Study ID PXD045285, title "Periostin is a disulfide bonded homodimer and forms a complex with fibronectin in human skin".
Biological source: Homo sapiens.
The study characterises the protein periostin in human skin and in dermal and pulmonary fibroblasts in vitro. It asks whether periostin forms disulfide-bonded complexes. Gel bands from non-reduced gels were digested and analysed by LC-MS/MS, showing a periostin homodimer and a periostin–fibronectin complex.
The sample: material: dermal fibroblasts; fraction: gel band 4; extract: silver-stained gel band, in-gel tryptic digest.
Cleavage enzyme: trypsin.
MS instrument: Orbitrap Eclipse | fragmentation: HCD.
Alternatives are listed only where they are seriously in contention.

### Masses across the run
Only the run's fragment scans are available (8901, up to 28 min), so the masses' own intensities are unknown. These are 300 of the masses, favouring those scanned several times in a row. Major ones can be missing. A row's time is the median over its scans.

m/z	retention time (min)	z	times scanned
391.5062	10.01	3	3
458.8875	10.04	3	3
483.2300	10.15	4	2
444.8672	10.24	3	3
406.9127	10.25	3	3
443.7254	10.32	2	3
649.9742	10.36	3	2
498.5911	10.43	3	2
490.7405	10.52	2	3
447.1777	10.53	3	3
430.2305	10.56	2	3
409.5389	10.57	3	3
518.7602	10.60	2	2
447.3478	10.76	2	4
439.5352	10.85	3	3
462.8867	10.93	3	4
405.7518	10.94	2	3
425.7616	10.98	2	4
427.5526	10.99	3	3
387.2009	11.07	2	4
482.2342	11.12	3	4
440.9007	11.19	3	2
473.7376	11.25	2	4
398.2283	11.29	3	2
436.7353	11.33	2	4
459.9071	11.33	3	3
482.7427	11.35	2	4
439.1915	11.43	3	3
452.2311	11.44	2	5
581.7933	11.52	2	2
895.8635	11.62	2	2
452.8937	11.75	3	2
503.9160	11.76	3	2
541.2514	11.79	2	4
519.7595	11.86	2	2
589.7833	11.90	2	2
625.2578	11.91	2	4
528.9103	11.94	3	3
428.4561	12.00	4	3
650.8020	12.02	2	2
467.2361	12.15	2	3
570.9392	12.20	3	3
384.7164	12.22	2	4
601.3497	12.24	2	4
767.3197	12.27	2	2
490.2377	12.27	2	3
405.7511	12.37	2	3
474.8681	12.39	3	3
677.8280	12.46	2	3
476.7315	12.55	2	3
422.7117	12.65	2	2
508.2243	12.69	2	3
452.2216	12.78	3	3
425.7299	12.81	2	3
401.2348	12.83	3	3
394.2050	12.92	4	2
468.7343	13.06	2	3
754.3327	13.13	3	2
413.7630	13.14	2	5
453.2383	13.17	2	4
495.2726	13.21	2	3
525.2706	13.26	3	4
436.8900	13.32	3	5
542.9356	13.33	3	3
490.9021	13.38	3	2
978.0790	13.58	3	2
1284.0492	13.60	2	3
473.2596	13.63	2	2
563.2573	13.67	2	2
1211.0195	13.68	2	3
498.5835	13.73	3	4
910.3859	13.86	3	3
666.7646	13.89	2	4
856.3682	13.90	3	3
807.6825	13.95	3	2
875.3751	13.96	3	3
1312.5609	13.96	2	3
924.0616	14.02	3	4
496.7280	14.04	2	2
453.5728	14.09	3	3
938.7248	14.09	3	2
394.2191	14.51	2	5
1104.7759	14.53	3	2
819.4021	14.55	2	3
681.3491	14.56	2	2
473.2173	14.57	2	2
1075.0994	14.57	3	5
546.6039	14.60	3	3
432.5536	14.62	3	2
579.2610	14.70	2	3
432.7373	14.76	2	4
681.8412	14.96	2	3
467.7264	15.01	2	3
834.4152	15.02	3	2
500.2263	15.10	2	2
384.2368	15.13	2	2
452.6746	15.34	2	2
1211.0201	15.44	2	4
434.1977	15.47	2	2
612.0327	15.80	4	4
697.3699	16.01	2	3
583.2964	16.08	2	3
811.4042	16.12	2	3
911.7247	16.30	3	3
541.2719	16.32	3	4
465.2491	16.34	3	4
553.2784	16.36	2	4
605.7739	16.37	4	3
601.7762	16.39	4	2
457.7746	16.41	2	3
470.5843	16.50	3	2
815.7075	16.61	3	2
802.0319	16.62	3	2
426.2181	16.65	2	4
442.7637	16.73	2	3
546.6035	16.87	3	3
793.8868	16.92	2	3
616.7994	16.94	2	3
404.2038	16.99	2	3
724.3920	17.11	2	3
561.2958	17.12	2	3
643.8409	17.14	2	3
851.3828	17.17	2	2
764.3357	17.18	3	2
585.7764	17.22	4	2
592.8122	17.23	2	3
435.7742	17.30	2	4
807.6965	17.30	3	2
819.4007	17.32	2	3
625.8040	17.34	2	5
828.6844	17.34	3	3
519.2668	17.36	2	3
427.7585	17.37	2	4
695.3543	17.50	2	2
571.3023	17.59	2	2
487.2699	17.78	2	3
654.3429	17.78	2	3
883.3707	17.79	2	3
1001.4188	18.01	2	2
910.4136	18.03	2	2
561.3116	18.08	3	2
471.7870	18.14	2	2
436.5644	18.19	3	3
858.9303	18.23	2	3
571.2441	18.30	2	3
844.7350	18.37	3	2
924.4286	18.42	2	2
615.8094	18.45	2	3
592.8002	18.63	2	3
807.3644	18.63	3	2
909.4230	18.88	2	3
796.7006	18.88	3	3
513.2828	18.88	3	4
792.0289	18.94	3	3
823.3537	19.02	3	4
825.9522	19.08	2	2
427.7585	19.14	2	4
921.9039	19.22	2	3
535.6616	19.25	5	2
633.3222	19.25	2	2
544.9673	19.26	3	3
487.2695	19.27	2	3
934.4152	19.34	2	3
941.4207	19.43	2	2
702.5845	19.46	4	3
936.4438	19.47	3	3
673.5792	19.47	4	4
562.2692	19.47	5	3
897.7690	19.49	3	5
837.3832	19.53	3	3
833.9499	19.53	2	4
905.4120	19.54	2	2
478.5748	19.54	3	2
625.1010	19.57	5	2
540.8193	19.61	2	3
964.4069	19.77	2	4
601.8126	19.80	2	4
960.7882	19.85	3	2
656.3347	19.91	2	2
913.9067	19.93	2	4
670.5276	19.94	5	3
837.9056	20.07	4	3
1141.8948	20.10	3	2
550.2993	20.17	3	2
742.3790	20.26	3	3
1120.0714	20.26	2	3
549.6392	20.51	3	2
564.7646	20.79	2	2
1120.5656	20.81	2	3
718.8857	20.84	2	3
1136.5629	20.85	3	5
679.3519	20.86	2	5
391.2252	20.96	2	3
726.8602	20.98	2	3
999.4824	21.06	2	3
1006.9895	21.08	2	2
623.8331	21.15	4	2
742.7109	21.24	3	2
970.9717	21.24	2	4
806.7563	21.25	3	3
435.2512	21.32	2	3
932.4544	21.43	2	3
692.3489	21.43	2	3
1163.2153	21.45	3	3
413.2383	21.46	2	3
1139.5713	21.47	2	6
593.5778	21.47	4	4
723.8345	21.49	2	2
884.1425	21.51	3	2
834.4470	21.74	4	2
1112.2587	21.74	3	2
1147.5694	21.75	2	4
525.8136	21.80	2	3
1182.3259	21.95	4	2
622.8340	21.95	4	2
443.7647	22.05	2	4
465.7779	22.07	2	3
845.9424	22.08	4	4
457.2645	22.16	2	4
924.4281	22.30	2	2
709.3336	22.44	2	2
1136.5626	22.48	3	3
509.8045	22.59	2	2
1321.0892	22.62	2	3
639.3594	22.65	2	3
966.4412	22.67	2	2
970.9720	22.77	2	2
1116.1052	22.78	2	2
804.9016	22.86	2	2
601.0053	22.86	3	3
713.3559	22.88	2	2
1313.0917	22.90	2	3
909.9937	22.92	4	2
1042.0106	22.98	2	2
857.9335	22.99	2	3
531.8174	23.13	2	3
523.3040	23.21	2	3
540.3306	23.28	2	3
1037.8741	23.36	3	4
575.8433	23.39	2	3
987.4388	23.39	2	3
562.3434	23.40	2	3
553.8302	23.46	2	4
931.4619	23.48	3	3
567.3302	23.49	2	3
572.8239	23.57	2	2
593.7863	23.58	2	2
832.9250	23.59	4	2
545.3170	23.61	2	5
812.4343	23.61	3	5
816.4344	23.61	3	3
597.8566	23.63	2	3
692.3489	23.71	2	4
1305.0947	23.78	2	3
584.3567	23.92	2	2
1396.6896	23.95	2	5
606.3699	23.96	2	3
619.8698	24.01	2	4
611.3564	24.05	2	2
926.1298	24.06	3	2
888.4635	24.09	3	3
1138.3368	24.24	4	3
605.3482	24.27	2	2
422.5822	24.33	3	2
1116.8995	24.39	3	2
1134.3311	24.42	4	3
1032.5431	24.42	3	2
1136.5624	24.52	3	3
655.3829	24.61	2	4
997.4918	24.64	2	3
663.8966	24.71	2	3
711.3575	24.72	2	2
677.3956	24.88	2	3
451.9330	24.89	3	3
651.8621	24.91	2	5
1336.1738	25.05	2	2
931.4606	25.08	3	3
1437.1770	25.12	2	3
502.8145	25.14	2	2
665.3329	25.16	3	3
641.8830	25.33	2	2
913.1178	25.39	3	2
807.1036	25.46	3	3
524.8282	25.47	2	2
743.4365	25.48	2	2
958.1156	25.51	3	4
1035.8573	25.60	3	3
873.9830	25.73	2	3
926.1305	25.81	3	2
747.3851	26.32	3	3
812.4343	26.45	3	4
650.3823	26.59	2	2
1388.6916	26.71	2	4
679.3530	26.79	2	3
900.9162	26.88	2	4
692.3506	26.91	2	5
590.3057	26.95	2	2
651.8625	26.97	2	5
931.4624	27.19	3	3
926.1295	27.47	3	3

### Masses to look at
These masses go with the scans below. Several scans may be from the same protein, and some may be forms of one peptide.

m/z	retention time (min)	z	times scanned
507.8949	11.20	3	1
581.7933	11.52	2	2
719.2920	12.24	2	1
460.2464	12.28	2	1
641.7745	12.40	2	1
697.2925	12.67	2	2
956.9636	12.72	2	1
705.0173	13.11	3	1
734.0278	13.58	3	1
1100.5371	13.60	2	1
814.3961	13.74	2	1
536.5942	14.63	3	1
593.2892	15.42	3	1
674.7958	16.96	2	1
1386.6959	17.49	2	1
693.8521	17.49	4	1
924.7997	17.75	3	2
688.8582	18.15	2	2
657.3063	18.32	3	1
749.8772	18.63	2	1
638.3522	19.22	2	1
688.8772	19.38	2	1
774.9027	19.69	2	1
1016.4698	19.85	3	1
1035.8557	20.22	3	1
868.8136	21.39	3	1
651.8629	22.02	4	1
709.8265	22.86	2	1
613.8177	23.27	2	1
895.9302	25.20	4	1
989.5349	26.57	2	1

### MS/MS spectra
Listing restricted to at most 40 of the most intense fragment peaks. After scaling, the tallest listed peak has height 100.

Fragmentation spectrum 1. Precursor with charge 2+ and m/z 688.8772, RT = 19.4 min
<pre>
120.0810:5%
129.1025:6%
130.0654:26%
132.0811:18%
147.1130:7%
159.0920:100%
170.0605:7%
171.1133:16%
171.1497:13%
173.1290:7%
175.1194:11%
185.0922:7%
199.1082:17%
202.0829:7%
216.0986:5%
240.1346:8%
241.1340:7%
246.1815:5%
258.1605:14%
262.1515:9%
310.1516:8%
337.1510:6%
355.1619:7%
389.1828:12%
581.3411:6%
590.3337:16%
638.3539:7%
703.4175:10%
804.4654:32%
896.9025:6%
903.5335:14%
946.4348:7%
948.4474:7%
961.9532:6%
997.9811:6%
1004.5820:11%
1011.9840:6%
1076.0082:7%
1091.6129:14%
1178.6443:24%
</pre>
Annotated peaks:
147.1130,y(1)+
246.1815,y(2)+
590.3337,y(5)+
703.4175,y(6)+
804.4654,y(7)+
903.5335,y(8)+
1004.5820,y(9)+
1091.6129,y(10)+
1178.6443,y(11)+
638.3539,y(12)++
199.1082,b(2)+
129.1025,y(1)-H2O+
355.1619,b(4)-H2O+
171.1133,a(2)+
Proposed peptides:
1) TPSSTVTLGC[+71.0371]LVK, 0.90

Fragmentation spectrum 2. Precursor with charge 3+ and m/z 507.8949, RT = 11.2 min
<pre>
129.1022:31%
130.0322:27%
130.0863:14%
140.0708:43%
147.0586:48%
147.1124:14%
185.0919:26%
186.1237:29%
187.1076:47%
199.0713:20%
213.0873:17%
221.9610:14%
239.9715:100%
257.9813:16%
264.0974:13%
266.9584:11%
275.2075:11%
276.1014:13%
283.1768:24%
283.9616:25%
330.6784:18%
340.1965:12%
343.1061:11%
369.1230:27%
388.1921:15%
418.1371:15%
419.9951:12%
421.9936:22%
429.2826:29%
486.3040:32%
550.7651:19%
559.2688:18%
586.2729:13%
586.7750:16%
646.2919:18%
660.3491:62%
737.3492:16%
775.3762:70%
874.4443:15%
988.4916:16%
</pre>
Annotated peaks:
147.1124,y(1)+
275.2075,y(2)+
429.2826,y(4)+
486.3040,y(5)+
660.3491,y(6)+
330.6784,y(6)++
775.3762,y(7)+
388.1921,y(7)++
874.4443,y(8)+
988.4916,y(9)+
559.2688,y(10)++
646.2919,y(11)++
129.1022,y(1)-H2O+
130.0863,y(1)-NH3+
213.0873,b(2)-H2O+
283.1768,int(PGK)
340.1965,int(GPGK)
418.1371,int(C[+71.0371]EN)
Proposed peptides:
1) ETC[+71.0371]ENVDC[+71.0371]GPGKK, 0.90
Protein: Follistatin (FST, P19883)

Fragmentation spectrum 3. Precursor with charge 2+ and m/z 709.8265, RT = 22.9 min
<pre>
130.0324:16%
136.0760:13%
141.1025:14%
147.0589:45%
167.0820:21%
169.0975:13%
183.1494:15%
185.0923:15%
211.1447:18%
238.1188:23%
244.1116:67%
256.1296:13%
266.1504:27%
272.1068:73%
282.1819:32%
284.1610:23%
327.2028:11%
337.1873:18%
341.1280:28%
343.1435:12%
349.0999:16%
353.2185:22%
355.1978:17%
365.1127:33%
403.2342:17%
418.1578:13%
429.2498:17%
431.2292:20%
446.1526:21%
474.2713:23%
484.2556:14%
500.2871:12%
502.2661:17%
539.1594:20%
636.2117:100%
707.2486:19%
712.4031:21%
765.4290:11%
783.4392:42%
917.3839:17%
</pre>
Annotated peaks:
365.1127,y(3)+
539.1594,y(4)+
636.2117,y(5)+
707.2486,y(6)+
917.3839,y(8)+
169.0975,b(2)+
256.1296,b(3)+
355.1978,b(4)+
502.2661,b(5)+
712.4031,b(7)+
783.4392,b(8)+
238.1188,b(3)-H2O+
337.1873,b(4)-H2O+
484.2556,b(5)-H2O+
765.4290,b(8)-H2O+
141.1025,a(2)+
327.2028,a(4)+
474.2713,a(5)+
167.0820,int(PS-H2O)
183.1494,int(PL-CO)
185.0923,int(PS)
211.1447,int(PL)
244.1116,int(PC[+71.0371]-CO)
266.1504,int(PSV-H2O)
272.1068,int(PC[+71.0371])
282.1819,int(PLA)
284.1610,int(PSV)
343.1435,int(APC[+71.0371])
349.0999,int(C[+71.0371]C[+71.0371])
429.2498,int(FPLA)
431.2292,int(PSVF)
446.1526,int(PC[+71.0371]C[+71.0371])
Proposed peptides:
1) APSVFPLAPC[+71.0371]C[+71.0371]GD, 0.90

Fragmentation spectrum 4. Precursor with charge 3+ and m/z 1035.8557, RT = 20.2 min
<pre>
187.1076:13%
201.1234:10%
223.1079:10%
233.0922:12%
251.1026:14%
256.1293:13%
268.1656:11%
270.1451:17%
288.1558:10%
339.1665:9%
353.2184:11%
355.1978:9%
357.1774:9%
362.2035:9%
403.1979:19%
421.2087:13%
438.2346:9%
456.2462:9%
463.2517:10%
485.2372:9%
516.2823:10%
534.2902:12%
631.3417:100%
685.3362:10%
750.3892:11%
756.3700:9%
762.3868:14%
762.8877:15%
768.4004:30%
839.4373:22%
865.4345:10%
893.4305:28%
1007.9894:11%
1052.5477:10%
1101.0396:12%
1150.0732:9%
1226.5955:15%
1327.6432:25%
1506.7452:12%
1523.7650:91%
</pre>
Annotated peaks:
362.2035,y(3)+
463.2517,y(4)+
631.3417,y(6)+
768.4004,y(7)+
839.4373,y(8)+
1052.5477,y(10)+
1226.5955,y(11)+
1327.6432,y(12)+
1523.7650,y(14)+
762.3868,y(14)++
1150.0732,y(22)++
421.2087,b(4)+
534.2902,b(5)+
750.3892,y(7)-H2O+
1506.7452,y(14)-NH3+
403.1979,b(4)-H2O+
516.2823,b(5)-H2O+
187.1076,int(SV)
201.1234,int(SL)
223.1079,int(YS-CO)
233.0922,int(YS-H2O)
251.1026,int(YS)
270.1451,int(PAT)
288.1558,int(SLS)
485.2372,int(PATNT)
685.3362,int(PVTC[+71.0371]NV)
762.8877,y(14)++ isotope
Proposed peptides:
1) GLYSLSSVVSVTSSSQPVTC[+71.0371]NVAHPATNTK, 0.90

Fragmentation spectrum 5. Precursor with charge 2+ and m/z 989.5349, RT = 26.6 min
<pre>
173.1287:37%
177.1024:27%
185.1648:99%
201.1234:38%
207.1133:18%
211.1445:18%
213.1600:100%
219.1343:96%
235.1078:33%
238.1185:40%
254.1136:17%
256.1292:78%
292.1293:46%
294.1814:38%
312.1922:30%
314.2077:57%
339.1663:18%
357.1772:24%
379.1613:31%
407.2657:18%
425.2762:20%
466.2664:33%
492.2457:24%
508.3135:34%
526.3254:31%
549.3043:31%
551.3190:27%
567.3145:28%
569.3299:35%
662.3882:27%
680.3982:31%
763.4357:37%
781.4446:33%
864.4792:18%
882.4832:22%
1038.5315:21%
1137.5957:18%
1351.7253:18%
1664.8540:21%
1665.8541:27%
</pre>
Annotated peaks:
219.1343,y(2)+
1664.8540,y(16)+
213.1600,b(2)+
314.2077,b(3)+
201.1234,y(2)-H2O+
492.2457,y(5)-H2O+
1351.7253,b(13)-H2O+
185.1648,a(2)+
238.1185,int(TPG-H2O)
256.1292,int(TPG)
292.1293,int(SGF)
379.1613,int(SGFS)
466.2664,int(PTPGL)
567.3145,int(PTPGLT)
1665.8541,y(16)+ isotope
Proposed peptides:
1) LVTPTPGLTLTC[+71.0371]TVSGFSL, 0.40
2) LVTPTGPLTLTC[+71.0371]TVSGFSL, 0.15

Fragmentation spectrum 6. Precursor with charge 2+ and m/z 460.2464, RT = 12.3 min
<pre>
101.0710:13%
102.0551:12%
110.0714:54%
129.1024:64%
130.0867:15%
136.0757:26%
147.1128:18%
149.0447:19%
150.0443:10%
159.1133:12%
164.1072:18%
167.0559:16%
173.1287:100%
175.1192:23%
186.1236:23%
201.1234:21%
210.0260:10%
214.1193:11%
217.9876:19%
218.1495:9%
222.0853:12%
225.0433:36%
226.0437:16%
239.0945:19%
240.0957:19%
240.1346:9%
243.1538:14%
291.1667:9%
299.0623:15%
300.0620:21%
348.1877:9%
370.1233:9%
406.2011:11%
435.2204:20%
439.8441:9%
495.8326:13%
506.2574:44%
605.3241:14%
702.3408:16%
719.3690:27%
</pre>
Annotated peaks:
147.1128,y(1)+
291.1667,y(3)+
348.1877,y(4)+
435.2204,y(5)+
506.2574,y(6)+
605.3241,y(7)+
719.3690,y(8)+
201.1234,b(2)+
129.1024,y(1)-H2O+
130.0867,y(1)-NH3+
186.1236,y(2)-H2O+
702.3408,y(8)-NH3+
173.1287,a(2)+
Proposed peptides:
1) SLNVASGSGK, 0.99
Protein: Keratin, type II cytoskeletal 71 (KRT71, Q3SY84) (or a close relative), a common contaminant

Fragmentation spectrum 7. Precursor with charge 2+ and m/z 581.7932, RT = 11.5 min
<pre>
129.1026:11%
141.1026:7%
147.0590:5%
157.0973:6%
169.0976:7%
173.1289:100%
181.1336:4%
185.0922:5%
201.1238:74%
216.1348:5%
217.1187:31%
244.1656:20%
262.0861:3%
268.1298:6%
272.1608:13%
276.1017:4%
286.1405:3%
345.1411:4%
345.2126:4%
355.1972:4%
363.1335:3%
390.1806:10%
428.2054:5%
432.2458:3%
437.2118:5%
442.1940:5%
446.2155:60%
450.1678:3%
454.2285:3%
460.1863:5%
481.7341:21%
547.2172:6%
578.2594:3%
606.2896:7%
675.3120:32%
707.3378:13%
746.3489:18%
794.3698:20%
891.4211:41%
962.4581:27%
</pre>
Annotated peaks:
217.1187,y(2)+
345.2126,y(3)+
432.2458,y(4)+
606.2896,y(5)+
707.3378,y(6)+
794.3698,y(7)+
891.4211,y(8)+
446.2155,y(8)++
962.4581,y(9)+
481.7341,y(9)++
201.1238,b(2)+
272.1608,b(3)+
437.2118,y(8)-H2O++
173.1289,a(2)+
244.1656,a(3)+
141.1026,int(AP-CO)
157.0973,int(PS-CO)
169.0976,int(AP)
185.0922,int(PS)
216.1348,int(SK)
262.0861,int(C[+71.0371]S)
268.1298,int(PST-H2O)
276.1017,int(TC[+71.0371])
286.1405,int(PST)
355.1972,int(VAPS)
363.1335,int(STC[+71.0371])
390.1806,int(C[+71.0371]SK)
450.1678,int(STC[+71.0371]S)
460.1863,int(PSTC[+71.0371])
547.2172,int(PSTC[+71.0371]S)
675.3120,int(PSTC[+71.0371]SK)
Proposed peptides:
1) TVAPSTC[+71.0371]SKPT, 0.90

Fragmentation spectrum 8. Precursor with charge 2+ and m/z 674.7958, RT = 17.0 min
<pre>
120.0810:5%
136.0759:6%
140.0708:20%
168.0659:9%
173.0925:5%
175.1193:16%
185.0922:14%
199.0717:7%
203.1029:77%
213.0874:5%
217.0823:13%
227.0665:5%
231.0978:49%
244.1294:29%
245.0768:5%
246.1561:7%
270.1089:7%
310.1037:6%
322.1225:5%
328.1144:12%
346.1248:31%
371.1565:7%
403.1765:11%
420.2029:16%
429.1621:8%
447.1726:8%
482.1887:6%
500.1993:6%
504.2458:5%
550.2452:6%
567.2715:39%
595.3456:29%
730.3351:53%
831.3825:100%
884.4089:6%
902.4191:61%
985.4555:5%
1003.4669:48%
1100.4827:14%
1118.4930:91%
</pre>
Annotated peaks:
175.1193,y(1)+
246.1561,y(2)+
420.2029,y(3)+
567.2715,y(4)+
730.3351,y(5)+
831.3825,y(6)+
902.4191,y(7)+
1003.4669,y(8)+
1118.4930,y(9)+
231.0978,b(2)+
346.1248,b(3)+
447.1726,b(4)+
403.1765,y(3)-NH3+
550.2452,y(4)-NH3+
884.4089,y(7)-H2O+
985.4555,y(8)-H2O+
1100.4827,y(9)-H2O+
213.0874,b(2)-H2O+
328.1144,b(3)-H2O+
429.1621,b(4)-H2O+
500.1993,b(5)-H2O+
203.1029,a(2)+
173.0925,int(TA)
199.0717,int(DT-H2O)
217.0823,int(DT)
227.0665,int(ED-H2O)
245.0768,int(ED)
322.1225,int(FC[+71.0371])
120.0810,imm(F)
136.0759,imm(Y)
Proposed peptides:
1) TEDTATYFC[+71.0371]AR, 0.90

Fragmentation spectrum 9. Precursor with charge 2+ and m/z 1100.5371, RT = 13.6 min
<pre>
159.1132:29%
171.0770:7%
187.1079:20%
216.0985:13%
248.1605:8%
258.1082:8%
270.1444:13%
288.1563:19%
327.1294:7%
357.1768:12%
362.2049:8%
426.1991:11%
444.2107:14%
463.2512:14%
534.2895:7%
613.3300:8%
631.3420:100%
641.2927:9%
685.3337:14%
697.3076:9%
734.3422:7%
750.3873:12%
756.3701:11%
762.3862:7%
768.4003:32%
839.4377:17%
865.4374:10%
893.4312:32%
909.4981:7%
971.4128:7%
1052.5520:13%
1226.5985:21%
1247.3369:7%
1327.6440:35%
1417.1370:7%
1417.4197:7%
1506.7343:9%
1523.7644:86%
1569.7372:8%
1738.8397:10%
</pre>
Compared with scan 4, the neutral mass is about 905.49 Da lighter. Shared peaks include scan 4's y(6)+, y(7)+, y(8)+, y(10)+, y(11)+, y(12)+, y(14)+ and y(14)++.
Annotated peaks:
248.1605,y(2)+
362.2049,y(3)+
463.2512,y(4)+
534.2895,y(5)+
631.3420,y(6)+
768.4003,y(7)+
839.4377,y(8)+
1052.5520,y(10)+
1226.5985,y(11)+
1327.6440,y(12)+
1523.7644,y(14)+
762.3862,y(14)++
187.1079,b(2)+
288.1563,b(3)+
1569.7372,b(15)+
613.3300,y(6)-H2O+
750.3873,y(7)-H2O+
1506.7343,y(14)-NH3+
270.1444,b(3)-H2O+
357.1768,b(4)-H2O+
444.2107,b(5)-H2O+
159.1132,a(2)+
216.0985,int(SQ)
685.3337,int(PVTC[+71.0371]NV)
Proposed peptides:
1) SVTSSSQPVTC[+71.0371]NVAHPATNTK, 0.90

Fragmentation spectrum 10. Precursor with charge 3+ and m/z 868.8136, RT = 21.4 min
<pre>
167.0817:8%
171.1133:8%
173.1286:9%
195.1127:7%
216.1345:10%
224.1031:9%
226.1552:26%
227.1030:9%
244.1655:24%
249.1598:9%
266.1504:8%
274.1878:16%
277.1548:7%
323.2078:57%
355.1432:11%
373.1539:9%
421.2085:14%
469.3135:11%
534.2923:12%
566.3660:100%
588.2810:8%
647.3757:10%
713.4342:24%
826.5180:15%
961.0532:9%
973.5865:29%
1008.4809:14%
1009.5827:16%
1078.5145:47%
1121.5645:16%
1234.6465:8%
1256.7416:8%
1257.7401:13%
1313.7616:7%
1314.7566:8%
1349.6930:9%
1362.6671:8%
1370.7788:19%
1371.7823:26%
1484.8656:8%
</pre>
Annotated peaks:
244.1655,y(2)+
469.3135,y(4)+
566.3660,y(5)+
713.4342,y(6)+
826.5180,y(7)+
973.5865,y(8)+
1256.7416,y(11)+
1313.7616,y(12)+
1370.7788,y(13)+
216.1345,b(2)+
588.2810,b(5)+
1008.4809,b(9)+
1121.5645,b(10)+
1234.6465,b(11)+
226.1552,y(2)-H2O+
171.1133,int(LG)
195.1127,int(PP)
227.1030,int(PE)
323.2078,int(PPK)
355.1432,int(PTC[+71.0371]-H2O)
373.1539,int(PTC[+71.0371])
421.2085,int(PPPE)
534.2923,int(PPPEL)
647.3757,int(PPPELL)
1314.7566,y(12)+ isotope
1371.7823,y(13)+ isotope
Proposed peptides:
1) SKPTC[+71.0371]PPPELLGGPSVFIFPPKPK, 0.90

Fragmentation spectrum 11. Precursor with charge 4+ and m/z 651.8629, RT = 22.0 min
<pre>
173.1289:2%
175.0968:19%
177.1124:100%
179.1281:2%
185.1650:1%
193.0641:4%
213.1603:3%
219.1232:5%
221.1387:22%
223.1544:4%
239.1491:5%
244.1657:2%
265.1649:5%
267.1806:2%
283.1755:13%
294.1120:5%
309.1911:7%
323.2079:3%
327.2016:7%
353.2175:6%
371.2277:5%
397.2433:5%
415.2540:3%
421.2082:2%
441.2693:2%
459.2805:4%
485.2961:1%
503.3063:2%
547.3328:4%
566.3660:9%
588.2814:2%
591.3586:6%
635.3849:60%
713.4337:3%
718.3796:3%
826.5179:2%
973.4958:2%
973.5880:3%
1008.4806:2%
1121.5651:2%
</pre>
The same neutral mass as scan 10, at another charge. Shared peaks include that scan's b(5)+, b(9)+, b(10)+, y(2)+, y(5)+, y(6)+, y(7)+ and y(8)+.
Annotated peaks:
244.1657,y(2)+
566.3660,y(5)+
713.4337,y(6)+
826.5179,y(7)+
973.5880,y(8)+
588.2814,b(5)+
1008.4806,b(9)+
1121.5651,b(10)+
Proposed peptides:
1) SKPTC[+71.0371]PPPELLGGPSVFIFPPKPK, 0.90

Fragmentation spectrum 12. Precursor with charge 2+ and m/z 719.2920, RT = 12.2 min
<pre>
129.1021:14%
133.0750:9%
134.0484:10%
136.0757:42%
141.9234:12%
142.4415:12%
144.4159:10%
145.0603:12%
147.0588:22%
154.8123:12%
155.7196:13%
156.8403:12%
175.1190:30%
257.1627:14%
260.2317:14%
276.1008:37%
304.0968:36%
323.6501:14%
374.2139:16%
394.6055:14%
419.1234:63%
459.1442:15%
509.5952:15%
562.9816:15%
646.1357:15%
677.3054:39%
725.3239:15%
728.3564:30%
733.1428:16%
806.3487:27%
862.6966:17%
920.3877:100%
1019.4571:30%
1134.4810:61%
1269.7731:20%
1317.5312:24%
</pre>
Annotated peaks:
175.1190,y(1)+
374.2139,y(3)+
677.3054,y(5)+
806.3487,y(6)+
920.3877,y(7)+
1019.4571,y(8)+
1134.4810,y(9)+
304.0968,b(2)+
419.1234,b(3)+
147.0588,a(1)+
276.1008,a(2)+
Proposed peptides:
1) C[+71.0371]EDVNEC[+71.0371]EAQR, 0.90
Protein: Fibulin-2 (FBLN2, P98095)

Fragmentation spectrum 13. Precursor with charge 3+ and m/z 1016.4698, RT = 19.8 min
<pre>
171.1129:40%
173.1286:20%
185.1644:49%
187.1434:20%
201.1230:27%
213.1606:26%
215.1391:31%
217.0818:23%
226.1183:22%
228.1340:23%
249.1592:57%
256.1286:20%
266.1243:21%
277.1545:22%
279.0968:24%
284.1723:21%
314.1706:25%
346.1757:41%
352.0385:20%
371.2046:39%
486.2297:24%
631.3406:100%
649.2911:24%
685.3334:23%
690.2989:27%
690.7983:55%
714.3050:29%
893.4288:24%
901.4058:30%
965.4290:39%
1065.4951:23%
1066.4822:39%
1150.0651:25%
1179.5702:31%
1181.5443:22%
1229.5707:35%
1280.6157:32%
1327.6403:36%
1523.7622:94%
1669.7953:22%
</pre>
Annotated peaks:
284.1723,y(2)+
371.2046,y(3)+
486.2297,y(4)+
649.2911,y(5)+
965.4290,y(8)+
1066.4822,y(9)+
1179.5702,y(10)+
1280.6157,y(11)+
714.3050,b(7)+
171.1129,a(2)+
Proposed peptides:
1) TPQNSADC[+71.0371]TYNLSSTLTLTSTQYN[+0.9840]SHK, 0.90

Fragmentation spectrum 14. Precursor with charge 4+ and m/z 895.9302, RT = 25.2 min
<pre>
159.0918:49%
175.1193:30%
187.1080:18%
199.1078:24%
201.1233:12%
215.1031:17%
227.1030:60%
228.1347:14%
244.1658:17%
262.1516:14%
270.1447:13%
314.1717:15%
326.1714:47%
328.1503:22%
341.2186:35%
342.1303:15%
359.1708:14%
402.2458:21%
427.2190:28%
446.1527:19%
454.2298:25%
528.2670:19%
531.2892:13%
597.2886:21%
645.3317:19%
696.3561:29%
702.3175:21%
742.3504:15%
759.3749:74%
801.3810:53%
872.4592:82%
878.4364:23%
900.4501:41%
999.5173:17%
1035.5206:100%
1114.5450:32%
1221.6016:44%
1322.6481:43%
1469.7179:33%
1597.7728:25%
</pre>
Annotated peaks:
175.1193,y(1)+
402.2458,y(3)+
531.2892,y(4)+
645.3317,y(5)+
759.3749,y(6)+
872.4592,y(7)+
1035.5206,y(8)+
1221.6016,y(9)+
1322.6481,y(10)+
1469.7179,y(11)+
1597.7728,y(12)+
199.1078,b(2)+
328.1503,b(3)+
427.2190,b(4)+
528.2670,b(5)+
702.3175,b(6)+
801.3810,b(7)+
900.4501,b(8)+
999.5173,b(9)+
1114.5450,b(10)+
742.3504,y(6)-NH3+
187.1080,int(VS)
201.1233,int(VT)
215.1031,int(VD)
227.1030,int(PE)
228.1347,int(VQ)
314.1717,int(VVD)
326.1714,int(PEV)
342.1303,int(DPE)
446.1527,int(SQDD)
454.2298,int(PEVQ)
159.0918,imm(W)
Proposed peptides:
1) TPEVTC[+71.0371]VVVDVSQDDPEVQFTWYINNEQVR, 0.90

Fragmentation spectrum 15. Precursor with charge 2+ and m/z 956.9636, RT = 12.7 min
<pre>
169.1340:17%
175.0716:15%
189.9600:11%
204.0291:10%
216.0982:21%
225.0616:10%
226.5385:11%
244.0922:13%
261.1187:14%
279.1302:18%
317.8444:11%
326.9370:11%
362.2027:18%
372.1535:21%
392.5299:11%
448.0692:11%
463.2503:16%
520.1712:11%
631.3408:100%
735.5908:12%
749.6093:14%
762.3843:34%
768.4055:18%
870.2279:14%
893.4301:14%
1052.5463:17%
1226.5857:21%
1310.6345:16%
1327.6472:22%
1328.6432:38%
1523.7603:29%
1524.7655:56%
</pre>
Against scan 9, this peptide measures about 287.15 Da lighter. Recurring here: that scan's y(4)+, y(6)+, y(7)+, y(10)+, y(11)+, y(12)+, y(14)+ and y(14)++.
Annotated peaks:
362.2027,y(3)+
463.2503,y(4)+
631.3408,y(6)+
768.4055,y(7)+
1052.5463,y(10)+
1226.5857,y(11)+
1327.6472,y(12)+
1523.7603,y(14)+
762.3843,y(14)++
175.0716,b(2)+
244.0922,b(3)-H2O+
372.1535,b(4)-H2O+
216.0982,int(SQ)
Proposed peptides:
1) SSSQPVTC[+71.0371]NVAHPATNTK, 0.90

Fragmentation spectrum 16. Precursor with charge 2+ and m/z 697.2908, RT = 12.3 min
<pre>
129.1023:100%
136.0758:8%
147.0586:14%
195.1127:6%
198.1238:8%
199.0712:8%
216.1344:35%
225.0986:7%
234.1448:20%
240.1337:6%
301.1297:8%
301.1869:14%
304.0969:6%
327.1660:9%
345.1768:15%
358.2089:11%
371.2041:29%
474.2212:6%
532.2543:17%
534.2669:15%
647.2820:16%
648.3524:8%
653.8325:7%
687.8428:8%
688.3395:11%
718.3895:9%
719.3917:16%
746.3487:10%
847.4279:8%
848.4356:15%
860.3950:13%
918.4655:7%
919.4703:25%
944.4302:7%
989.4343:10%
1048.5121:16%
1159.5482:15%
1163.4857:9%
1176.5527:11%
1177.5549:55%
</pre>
Compared with scan 2, this peptide measures about 128.10 Da lighter. Moved by the same mass: scan 2's y(4)+ to 301.1869 (y(3)+ here), y(5)+ to 358.2089 (y(4)+ here), y(6)+ to 532.2543 (y(5)+ here), y(7)+ to 647.2820 (y(6)+ here), y(8)+ to 746.3487 (y(7)+ here).
Annotated peaks:
301.1869,y(3)+
358.2089,y(4)+
532.2543,y(5)+
647.2820,y(6)+
746.3487,y(7)+
860.3950,y(8)+
989.4343,y(9)+
1163.4857,y(10)+
129.1023,y(1)-H2O+
Proposed peptides:
1) ETC[+71.0371]ENVDC[+71.0371]GPGK, 0.90
Protein: Follistatin (FST, P19883)

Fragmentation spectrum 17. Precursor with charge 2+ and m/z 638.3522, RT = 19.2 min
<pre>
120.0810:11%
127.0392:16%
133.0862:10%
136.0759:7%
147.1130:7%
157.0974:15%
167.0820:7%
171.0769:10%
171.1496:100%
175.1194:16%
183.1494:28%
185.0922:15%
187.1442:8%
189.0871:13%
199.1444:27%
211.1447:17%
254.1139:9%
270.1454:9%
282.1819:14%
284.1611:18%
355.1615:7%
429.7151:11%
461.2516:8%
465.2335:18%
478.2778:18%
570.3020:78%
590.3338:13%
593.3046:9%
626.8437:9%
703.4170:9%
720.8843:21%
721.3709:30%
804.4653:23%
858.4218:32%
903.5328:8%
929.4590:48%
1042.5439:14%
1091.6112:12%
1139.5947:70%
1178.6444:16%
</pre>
Relative to scan 1, this peptide measures about 101.05 Da lighter. The peaks in common include scan 1's y(1)+, y(5)+, y(6)+, y(7)+, y(8)+, y(10)+ and y(11)+.
Annotated peaks:
147.1130,y(1)+
590.3338,y(5)+
703.4170,y(6)+
804.4653,y(7)+
903.5328,y(8)+
1091.6112,y(10)+
1178.6444,y(11)+
185.0922,b(2)+
167.0820,b(2)-H2O+
254.1139,b(3)-H2O+
355.1615,b(4)-H2O+
157.0974,a(2)+
Proposed peptides:
1) PSSTVTLGC[+71.0371]LVK, 0.90

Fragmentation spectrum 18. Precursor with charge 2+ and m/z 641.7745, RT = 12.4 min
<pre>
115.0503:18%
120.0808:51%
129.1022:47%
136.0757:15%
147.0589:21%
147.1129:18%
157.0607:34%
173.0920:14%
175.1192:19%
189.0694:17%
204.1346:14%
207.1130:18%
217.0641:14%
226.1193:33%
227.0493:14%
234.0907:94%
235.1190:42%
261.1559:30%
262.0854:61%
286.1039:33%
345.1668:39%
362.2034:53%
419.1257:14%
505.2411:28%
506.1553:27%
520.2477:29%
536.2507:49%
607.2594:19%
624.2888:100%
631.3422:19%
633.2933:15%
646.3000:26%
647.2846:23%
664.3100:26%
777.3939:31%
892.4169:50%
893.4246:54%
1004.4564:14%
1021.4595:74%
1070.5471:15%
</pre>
Annotated peaks:
147.1129,y(1)+
204.1346,y(2)+
261.1559,y(3)+
362.2034,y(4)+
536.2507,y(5)+
664.3100,y(6)+
777.3939,y(7)+
892.4169,y(8)+
1021.4595,y(9)+
262.0854,b(2)+
506.1553,b(4)+
129.1022,y(1)-H2O+
646.3000,y(6)-H2O+
647.2846,y(6)-NH3+
234.0907,a(2)+
115.0503,int(GG)
419.1257,int(C[+71.0371]ED)
893.4246,y(8)+ isotope
Proposed peptides:
1) SC[+71.0371]EDIQC[+71.0371]TGGK, 0.90
Protein: Follistatin (FST, P19883)

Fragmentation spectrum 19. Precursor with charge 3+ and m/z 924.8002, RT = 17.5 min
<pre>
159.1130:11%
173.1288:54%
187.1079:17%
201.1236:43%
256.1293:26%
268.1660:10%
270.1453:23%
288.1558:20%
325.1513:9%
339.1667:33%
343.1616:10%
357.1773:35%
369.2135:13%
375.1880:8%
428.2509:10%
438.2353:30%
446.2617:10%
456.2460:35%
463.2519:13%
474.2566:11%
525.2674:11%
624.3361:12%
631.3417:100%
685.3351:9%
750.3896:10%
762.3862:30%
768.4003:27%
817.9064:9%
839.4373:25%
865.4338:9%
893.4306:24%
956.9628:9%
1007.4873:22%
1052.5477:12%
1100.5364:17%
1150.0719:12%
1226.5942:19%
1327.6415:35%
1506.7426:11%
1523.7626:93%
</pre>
Against scan 4, the neutral mass is about 333.17 Da lighter. Recurring here: scan 4's y(7)+, y(8)+, y(10)+, y(11)+, y(12)+, y(14)+, y(14)++ and y(22)++. Moved by the same mass: scan 4's b(5)+ to 201.1236 (b(2)+ here).
Annotated peaks:
463.2519,y(4)+
631.3417,y(6)+
768.4003,y(7)+
839.4373,y(8)+
1052.5477,y(10)+
1226.5942,y(11)+
1327.6415,y(12)+
1523.7626,y(14)+
762.3862,y(14)++
956.9628,y(18)++
1007.4873,y(19)++
1100.5364,y(21)++
1150.0719,y(22)++
201.1236,b(2)+
288.1558,b(3)+
375.1880,b(4)+
474.2566,b(5)+
750.3896,y(7)-H2O+
1506.7426,y(14)-NH3+
817.9064,y(15)-NH3++
270.1453,b(3)-H2O+
357.1773,b(4)-H2O+
456.2460,b(5)-H2O+
173.1288,a(2)+
446.2617,a(5)+
159.1130,int(SV-CO)
187.1079,int(SV)
685.3351,int(PVTC[+71.0371]NV)
Proposed peptides:
1) SLSSVVSVTSSSQPVTC[+71.0371]NVAHPATNTK, 0.90

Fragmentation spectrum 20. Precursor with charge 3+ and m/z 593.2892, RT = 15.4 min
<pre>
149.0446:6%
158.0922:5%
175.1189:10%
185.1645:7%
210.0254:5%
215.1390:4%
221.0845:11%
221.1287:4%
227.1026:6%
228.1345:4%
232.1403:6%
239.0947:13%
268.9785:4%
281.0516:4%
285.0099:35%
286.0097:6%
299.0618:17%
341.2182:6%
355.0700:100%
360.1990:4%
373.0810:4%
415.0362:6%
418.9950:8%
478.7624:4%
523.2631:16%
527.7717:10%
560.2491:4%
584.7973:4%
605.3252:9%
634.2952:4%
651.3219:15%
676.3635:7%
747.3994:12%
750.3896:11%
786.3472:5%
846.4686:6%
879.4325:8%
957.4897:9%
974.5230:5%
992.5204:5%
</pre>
Annotated peaks:
175.1189,y(1)+
232.1403,y(2)+
360.1990,y(3)+
523.2631,y(4)+
651.3219,y(5)+
750.3896,y(6)+
879.4325,y(7)+
992.5204,y(8)+
560.2491,b(4)+
786.3472,b(6)+
158.0922,y(1)-NH3+
634.2952,y(5)-NH3+
Proposed peptides:
1) C[+71.0371]KEQPELEVQYQGR, 0.90
Protein: Follistatin (FST, P19883)

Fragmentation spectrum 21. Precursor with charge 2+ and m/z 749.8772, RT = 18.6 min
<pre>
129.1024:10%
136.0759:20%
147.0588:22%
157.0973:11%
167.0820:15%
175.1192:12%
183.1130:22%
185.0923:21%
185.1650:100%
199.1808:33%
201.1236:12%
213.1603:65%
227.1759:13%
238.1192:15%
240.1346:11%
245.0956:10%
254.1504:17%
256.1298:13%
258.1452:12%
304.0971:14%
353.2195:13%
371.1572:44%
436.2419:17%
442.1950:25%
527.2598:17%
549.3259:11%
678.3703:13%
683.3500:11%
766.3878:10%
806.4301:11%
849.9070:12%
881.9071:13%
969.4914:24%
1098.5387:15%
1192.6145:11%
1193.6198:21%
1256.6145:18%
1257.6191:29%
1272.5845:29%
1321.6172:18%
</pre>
Annotated peaks:
436.2419,y(4)+
549.3259,y(5)+
678.3703,y(6)+
806.4301,y(7)+
969.4914,y(8)+
1098.5387,y(9)+
1272.5845,y(10)+
227.1759,b(2)+
129.1024,y(1)-H2O+
199.1808,a(2)+
136.0759,imm(Y)
Proposed peptides:
1) LLC[+71.0371]EYQELTSTK, 0.90
Protein: Keratin, type II cytoskeletal 78 (KRT78, Q8N1N4) (or a close relative), a common contaminant

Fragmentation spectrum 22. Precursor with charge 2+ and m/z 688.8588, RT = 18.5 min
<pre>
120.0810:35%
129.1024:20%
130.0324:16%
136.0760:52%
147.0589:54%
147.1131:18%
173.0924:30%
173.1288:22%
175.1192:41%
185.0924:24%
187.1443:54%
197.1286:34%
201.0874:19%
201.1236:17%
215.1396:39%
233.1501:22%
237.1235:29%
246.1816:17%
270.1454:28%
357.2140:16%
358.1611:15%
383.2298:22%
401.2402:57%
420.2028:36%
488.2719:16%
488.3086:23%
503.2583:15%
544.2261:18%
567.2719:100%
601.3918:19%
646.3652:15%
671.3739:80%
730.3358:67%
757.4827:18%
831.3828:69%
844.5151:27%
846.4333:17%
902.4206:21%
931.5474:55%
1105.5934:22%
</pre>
Annotated peaks:
147.1131,y(1)+
246.1816,y(2)+
488.3086,y(4)+
601.3918,y(5)+
757.4827,y(7)+
844.5151,y(8)+
931.5474,y(9)+
1105.5934,y(10)+
201.0874,b(2)+
129.1024,y(1)-H2O+
357.2140,y(3)-H2O+
173.0924,a(2)+
Proposed peptides:
1) EAAC[+71.0371]SSGVLLEVK, 0.90
Protein: Follistatin (FST, P19883)

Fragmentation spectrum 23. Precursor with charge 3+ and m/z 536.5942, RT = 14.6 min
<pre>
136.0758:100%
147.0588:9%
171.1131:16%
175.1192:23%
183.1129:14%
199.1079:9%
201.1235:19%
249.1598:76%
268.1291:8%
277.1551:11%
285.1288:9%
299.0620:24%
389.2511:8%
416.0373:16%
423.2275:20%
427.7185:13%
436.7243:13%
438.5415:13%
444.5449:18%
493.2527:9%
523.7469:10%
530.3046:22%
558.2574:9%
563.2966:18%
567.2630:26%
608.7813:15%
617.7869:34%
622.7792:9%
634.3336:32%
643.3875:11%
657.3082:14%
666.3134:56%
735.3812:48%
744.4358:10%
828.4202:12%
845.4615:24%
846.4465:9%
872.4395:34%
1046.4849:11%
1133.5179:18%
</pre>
Annotated peaks:
175.1192,y(1)+
389.2511,y(3)+
563.2966,y(4)+
634.3336,y(5)+
735.3812,y(6)+
872.4395,y(7)+
436.7243,y(7)++
1046.4849,y(8)+
523.7469,y(8)++
1133.5179,y(9)+
567.2630,y(9)++
617.7869,y(10)++
666.3134,y(11)++
444.5449,y(11)+++
277.1551,b(2)+
427.7185,y(7)-H2O++
558.2574,y(9)-H2O++
608.7813,y(10)-H2O++
657.3082,y(11)-H2O++
249.1598,a(2)+
171.1131,int(PT-CO)
199.1079,int(PT)
136.0758,imm(Y)
Proposed peptides:
1) LYPTSC[+71.0371]HTAC[+71.0371]TLR, 0.90
Protein: Lactadherin (MFGE8, Q08431)

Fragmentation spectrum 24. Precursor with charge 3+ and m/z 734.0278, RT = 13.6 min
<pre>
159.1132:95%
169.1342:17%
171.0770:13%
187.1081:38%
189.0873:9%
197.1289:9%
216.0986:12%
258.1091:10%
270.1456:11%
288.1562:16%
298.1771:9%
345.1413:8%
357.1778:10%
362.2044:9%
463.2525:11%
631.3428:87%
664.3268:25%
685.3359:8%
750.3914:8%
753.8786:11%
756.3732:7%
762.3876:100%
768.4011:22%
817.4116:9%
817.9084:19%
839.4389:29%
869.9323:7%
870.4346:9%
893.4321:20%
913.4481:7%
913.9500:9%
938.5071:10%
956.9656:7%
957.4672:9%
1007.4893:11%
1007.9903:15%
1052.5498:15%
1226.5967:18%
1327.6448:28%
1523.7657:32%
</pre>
Same neutral mass as scan 9, at another charge and at about the same time. The peaks in common include scan 9's y(6)+, y(7)+, y(8)+, y(10)+, y(11)+, y(12)+, y(14)+ and y(14)++.
Annotated peaks:
362.2044,y(3)+
463.2525,y(4)+
631.3428,y(6)+
768.4011,y(7)+
839.4389,y(8)+
938.5071,y(9)+
1052.5498,y(10)+
1226.5967,y(11)+
1327.6448,y(12)+
664.3268,y(12)++
1523.7657,y(14)+
762.3876,y(14)++
869.9323,y(16)++
913.4481,y(17)++
956.9656,y(18)++
1007.4893,y(19)++
187.1081,b(2)+
288.1562,b(3)+
750.3914,y(7)-H2O+
753.8786,y(14)-NH3++
817.4116,y(15)-H2O++
817.9084,y(15)-NH3++
270.1456,b(3)-H2O+
357.1778,b(4)-H2O+
159.1132,a(2)+
169.1342,int(PV-CO)
171.0770,int(TS-H2O)
189.0873,int(TS)
197.1289,int(PV)
216.0986,int(SQ)
298.1771,int(PVT)
685.3359,int(PVTC[+71.0371]NV)
870.4346,y(16)++ isotope
913.9500,y(17)++ isotope
957.4672,y(18)++ isotope
1007.9903,y(19)++ isotope
Proposed peptides:
1) SVTSSSQPVTC[+71.0371]NVAHPATNTK, 0.90

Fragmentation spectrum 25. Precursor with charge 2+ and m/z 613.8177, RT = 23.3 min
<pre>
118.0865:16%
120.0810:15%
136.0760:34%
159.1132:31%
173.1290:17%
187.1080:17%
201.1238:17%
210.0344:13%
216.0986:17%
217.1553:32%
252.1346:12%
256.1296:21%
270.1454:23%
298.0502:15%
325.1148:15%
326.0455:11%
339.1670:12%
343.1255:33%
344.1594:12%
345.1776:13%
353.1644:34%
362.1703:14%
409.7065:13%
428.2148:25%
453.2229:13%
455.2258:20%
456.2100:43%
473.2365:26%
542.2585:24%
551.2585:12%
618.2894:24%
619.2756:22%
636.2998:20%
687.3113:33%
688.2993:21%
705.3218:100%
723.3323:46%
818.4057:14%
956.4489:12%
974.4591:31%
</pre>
Annotated peaks:
118.0865,y(1)+
217.1553,y(2)+
216.0986,b(2)+
473.2365,b(5)+
636.2998,b(6)+
723.3323,b(7)+
343.1255,b(4)-NH3+
455.2258,b(5)-H2O+
456.2100,b(5)-NH3+
618.2894,b(6)-H2O+
619.2756,b(6)-NH3+
705.3218,b(7)-H2O+
818.4057,b(8)-H2O+
159.1132,int(SV-CO)
173.1290,int(SL-CO)
187.1080,int(SV)
201.1238,int(SL)
345.1776,int(SSGL)
136.0760,imm(Y)
Proposed peptides:
1) QSSGLYSLSSVV, 0.99

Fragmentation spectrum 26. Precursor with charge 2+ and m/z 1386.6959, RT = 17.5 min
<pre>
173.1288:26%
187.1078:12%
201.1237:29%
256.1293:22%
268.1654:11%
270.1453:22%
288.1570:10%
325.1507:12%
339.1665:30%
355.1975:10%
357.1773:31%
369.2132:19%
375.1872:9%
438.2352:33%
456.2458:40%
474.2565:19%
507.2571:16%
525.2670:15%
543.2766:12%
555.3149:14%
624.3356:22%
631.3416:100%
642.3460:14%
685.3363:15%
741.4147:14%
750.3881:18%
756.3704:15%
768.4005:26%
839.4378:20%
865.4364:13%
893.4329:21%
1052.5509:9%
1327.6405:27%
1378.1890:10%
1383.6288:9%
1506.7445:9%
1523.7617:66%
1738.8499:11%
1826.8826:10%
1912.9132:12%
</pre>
Same neutral mass as scan 19, at another charge and at about the same time. The peaks in common include that scan's b(4)+, b(5)+, y(6)+, y(7)+, y(8)+, y(10)+, y(12)+ and y(14)+.
Annotated peaks:
631.3416,y(6)+
768.4005,y(7)+
839.4378,y(8)+
1052.5509,y(10)+
1327.6405,y(12)+
1523.7617,y(14)+
1738.8499,y(16)+
1912.9132,y(18)+
201.1237,b(2)+
288.1570,b(3)+
375.1872,b(4)+
474.2565,b(5)+
750.3881,y(7)-H2O+
1506.7445,y(14)-NH3+
270.1453,b(3)-H2O+
357.1773,b(4)-H2O+
456.2458,b(5)-H2O+
555.3149,b(6)-H2O+
642.3460,b(7)-H2O+
741.4147,b(8)-H2O+
173.1288,a(2)+
1378.1890,p-NH3++
187.1078,int(SV)
685.3363,int(PVTC[+71.0371]NV)
Proposed peptides:
1) SLSSVVSVTSSSQPVTC[+71.0371]NVAHPATNTK, 0.90

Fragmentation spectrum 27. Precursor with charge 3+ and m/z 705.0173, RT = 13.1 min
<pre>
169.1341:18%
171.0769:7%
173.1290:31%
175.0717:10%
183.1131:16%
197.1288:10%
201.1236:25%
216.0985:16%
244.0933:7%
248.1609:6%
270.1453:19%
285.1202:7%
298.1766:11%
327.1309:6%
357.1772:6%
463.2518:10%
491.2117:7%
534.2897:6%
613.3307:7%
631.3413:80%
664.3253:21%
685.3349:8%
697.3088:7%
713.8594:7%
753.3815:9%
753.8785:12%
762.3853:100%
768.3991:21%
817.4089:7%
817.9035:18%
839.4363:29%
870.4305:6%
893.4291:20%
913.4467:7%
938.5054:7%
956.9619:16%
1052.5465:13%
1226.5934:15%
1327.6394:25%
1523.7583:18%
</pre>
Compared with scan 9, this peptide measures about 87.03 Da lighter. The peaks in common include that scan's y(6)+, y(7)+, y(8)+, y(10)+, y(11)+, y(12)+, y(14)+ and y(14)++. Moved by the same mass: scan 9's b(3)+ to 201.1236 (b(2)+ here).
Annotated peaks:
248.1609,y(2)+
463.2518,y(4)+
534.2897,y(5)+
631.3413,y(6)+
768.3991,y(7)+
839.4363,y(8)+
938.5054,y(9)+
1052.5465,y(10)+
1226.5934,y(11)+
1327.6394,y(12)+
664.3253,y(12)++
713.8594,y(13)++
1523.7583,y(14)+
762.3853,y(14)++
913.4467,y(17)++
956.9619,y(18)++
201.1236,b(2)+
613.3307,y(6)-H2O+
753.3815,y(14)-H2O++
753.8785,y(14)-NH3++
817.4089,y(15)-H2O++
817.9035,y(15)-NH3++
183.1131,b(2)-H2O+
270.1453,b(3)-H2O+
357.1772,b(4)-H2O+
173.1290,a(2)+
169.1341,int(PV-CO)
175.0717,int(SS)
197.1288,int(PV)
216.0985,int(SQ)
298.1766,int(PVT)
685.3349,int(PVTC[+71.0371]NV)
Proposed peptides:
1) VTSSSQPVTC[+71.0371]NVAHPATNTK, 0.90

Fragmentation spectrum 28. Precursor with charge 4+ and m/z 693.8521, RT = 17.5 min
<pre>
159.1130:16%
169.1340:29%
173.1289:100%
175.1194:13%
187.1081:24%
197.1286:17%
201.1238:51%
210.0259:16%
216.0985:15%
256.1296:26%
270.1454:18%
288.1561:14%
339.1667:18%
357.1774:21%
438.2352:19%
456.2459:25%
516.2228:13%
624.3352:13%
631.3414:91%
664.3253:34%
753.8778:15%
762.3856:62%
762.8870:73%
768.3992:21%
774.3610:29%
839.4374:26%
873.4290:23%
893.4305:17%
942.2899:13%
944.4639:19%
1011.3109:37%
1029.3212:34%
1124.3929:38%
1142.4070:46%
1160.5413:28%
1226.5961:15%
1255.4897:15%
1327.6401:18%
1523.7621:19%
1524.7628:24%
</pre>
Same neutral mass as scan 19, at another charge and at about the same time. The peaks in common include that scan's b(3)+, y(6)+, y(7)+, y(8)+, y(11)+, y(12)+, y(14)+ and y(14)++.
Annotated peaks:
631.3414,y(6)+
768.3992,y(7)+
839.4374,y(8)+
1226.5961,y(11)+
1327.6401,y(12)+
664.3253,y(12)++
1523.7621,y(14)+
762.3856,y(14)++
201.1238,b(2)+
288.1561,b(3)+
753.8778,y(14)-NH3++
270.1454,b(3)-H2O+
357.1774,b(4)-H2O+
456.2459,b(5)-H2O+
173.1289,a(2)+
159.1130,int(SV-CO)
169.1340,int(PV-CO)
187.1081,int(SV)
197.1286,int(PV)
216.0985,int(SQ)
762.8870,y(14)++ isotope
1524.7628,y(14)+ isotope
Proposed peptides:
1) SLSSVVSVTSSSQPVTC[+71.0371]NVAHPATNTK, 0.90

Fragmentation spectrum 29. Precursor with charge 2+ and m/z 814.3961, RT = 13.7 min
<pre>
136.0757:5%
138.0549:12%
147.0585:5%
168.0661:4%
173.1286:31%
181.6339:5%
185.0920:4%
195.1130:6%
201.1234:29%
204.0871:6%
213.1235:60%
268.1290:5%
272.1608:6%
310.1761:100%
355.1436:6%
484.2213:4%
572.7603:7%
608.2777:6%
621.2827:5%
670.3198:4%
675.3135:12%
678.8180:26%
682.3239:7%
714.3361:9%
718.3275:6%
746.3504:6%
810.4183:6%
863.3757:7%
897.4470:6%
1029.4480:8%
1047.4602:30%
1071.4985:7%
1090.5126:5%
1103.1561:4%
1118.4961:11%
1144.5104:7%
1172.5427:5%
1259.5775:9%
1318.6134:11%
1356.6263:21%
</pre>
Against scan 7, this peptide measures about 465.21 Da heavier. Shared peaks include that scan's b(2)+ and b(3)+. Shifted by that mass: scan 7's y(2)+ to 682.3239 (y(6)+ here), y(3)+ to 810.4183 (y(7)+ here), y(4)+ to 897.4470 (y(8)+ here), y(5)+ to 1071.4985 (y(9)+ here), y(6)+ to 1172.5427 (y(10)+ here).
Annotated peaks:
213.1235,y(2)+
310.1761,y(3)+
484.2213,y(4)+
682.3239,y(6)+
810.4183,y(7)+
897.4470,y(8)+
1071.4985,y(9)+
1172.5427,y(10)+
1259.5775,y(11)+
1356.6263,y(12)+
678.8180,y(12)++
714.3361,y(13)++
201.1234,b(2)+
272.1608,b(3)+
1318.6134,b(12)+
195.1130,y(2)-H2O+
621.2827,y(11)-H2O++
173.1286,a(2)+
185.0920,int(PS)
675.3135,int(PSTC[+71.0371]SK)
Proposed peptides:
1) TVAPSTC[+71.0371]SKPTC[+71.0371]PPP, 0.90

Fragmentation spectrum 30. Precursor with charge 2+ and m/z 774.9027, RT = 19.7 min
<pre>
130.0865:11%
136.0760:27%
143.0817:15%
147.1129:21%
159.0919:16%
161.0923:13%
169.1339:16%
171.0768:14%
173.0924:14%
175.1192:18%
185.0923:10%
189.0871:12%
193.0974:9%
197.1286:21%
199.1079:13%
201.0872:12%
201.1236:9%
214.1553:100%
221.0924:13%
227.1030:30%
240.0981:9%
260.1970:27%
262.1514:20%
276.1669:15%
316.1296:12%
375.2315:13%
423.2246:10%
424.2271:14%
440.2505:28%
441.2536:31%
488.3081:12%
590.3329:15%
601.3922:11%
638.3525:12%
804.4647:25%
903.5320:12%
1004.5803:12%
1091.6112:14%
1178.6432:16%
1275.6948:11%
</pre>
Relative to scan 1, the neutral mass is about 172.05 Da heavier. Shared peaks include scan 1's y(1)+, y(5)+, y(7)+, y(8)+, y(9)+, y(10)+, y(11)+ and y(12)++.
Annotated peaks:
147.1129,y(1)+
590.3329,y(5)+
804.4647,y(7)+
903.5320,y(8)+
1004.5803,y(9)+
1091.6112,y(10)+
1178.6432,y(11)+
1275.6948,y(12)+
638.3525,y(12)++
130.0865,y(1)-NH3+
Proposed peptides:
1) GDTPSSTVTLGC[+71.0371]LVK, 0.90

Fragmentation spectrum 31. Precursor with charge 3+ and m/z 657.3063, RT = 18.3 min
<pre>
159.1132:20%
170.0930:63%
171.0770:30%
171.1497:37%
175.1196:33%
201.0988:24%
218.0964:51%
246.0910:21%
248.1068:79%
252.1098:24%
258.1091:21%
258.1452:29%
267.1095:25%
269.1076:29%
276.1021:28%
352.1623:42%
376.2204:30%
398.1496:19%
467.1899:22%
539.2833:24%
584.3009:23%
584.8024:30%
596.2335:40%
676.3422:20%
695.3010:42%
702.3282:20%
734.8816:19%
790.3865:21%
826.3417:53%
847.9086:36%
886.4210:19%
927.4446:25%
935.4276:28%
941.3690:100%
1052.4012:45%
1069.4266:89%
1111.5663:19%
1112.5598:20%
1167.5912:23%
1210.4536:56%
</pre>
Annotated peaks:
376.2204,y(3)+
539.2833,y(4)+
676.3422,y(5)+
790.3865,y(6)+
927.4446,y(7)+
1111.5663,y(9)+
847.9086,y(14)++
276.1021,b(2)+
258.1452,y(2)-NH3+
248.1068,a(2)+
398.1496,int(MHE)
1112.5598,y(9)+ isotope
Proposed peptides:
1) TC[+71.0371]SVMHEALHNHYTQK, 0.90

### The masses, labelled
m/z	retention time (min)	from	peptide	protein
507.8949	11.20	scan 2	ETC[+71.0371]ENVDC[+71.0371]GPGKK	FST
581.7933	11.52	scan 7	TVAPSTC[+71.0371]SKPT	-
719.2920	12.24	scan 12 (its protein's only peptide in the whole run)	C[+71.0371]EDVNEC[+71.0371]EAQR	FBLN2 (rests on one peptide)
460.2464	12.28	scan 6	SLNVASGSGK	KRT71 (or a close relative), a contaminant
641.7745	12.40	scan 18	SC[+71.0371]EDIQC[+71.0371]TGGK	FST
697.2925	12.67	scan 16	ETC[+71.0371]ENVDC[+71.0371]GPGK	FST
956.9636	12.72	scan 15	SSSQPVTC[+71.0371]NVAHPATNTK	-
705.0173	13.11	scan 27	VTSSSQPVTC[+71.0371]NVAHPATNTK	-
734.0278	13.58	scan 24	SVTSSSQPVTC[+71.0371]NVAHPATNTK	-
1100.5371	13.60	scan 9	SVTSSSQPVTC[+71.0371]NVAHPATNTK	-
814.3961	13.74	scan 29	TVAPSTC[+71.0371]SKPTC[+71.0371]PPP	-
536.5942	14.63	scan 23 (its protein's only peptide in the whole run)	LYPTSC[+71.0371]HTAC[+71.0371]TLR	MFGE8 (rests on one peptide)
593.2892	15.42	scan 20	C[+71.0371]KEQPELEVQYQGR	FST
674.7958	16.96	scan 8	TEDTATYFC[+71.0371]AR	-
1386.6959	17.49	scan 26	SLSSVVSVTSSSQPVTC[+71.0371]NVAHPATNTK	-
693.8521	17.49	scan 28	SLSSVVSVTSSSQPVTC[+71.0371]NVAHPATNTK	-
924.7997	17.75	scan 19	SLSSVVSVTSSSQPVTC[+71.0371]NVAHPATNTK	-
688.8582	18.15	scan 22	EAAC[+71.0371]SSGVLLEVK	FST
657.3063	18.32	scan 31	TC[+71.0371]SVMHEALHNHYTQK	-
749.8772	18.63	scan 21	LLC[+71.0371]EYQELTSTK	KRT78 (or a close relative), a contaminant
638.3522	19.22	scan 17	PSSTVTLGC[+71.0371]LVK	-
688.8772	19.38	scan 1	TPSSTVTLGC[+71.0371]LVK	-
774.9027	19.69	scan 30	GDTPSSTVTLGC[+71.0371]LVK	-
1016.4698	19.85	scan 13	TPQNSADC[+71.0371]TYNLSSTLTLTSTQYN[+0.9840]SHK	-
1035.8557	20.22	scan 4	GLYSLSSVVSVTSSSQPVTC[+71.0371]NVAHPATNTK	-
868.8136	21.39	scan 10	SKPTC[+71.0371]PPPELLGGPSVFIFPPKPK	-
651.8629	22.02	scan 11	SKPTC[+71.0371]PPPELLGGPSVFIFPPKPK	-
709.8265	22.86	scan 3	APSVFPLAPC[+71.0371]C[+71.0371]GD	-
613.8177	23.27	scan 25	QSSGLYSLSSVV	-
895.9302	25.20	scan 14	TPEVTC[+71.0371]VVVDVSQDDPEVQFTWYINNEQVR	-
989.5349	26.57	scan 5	LVTPTPGLTLTC[+71.0371]TVSGFSL (only a guess)	-

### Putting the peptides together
- Scans 2, 16, 18, 20 and 22: 5 peptides of Follistatin (FST, P19883). These scans cover residues 93-105, 150-163, 244-254 and 299-311 of its 344 residues.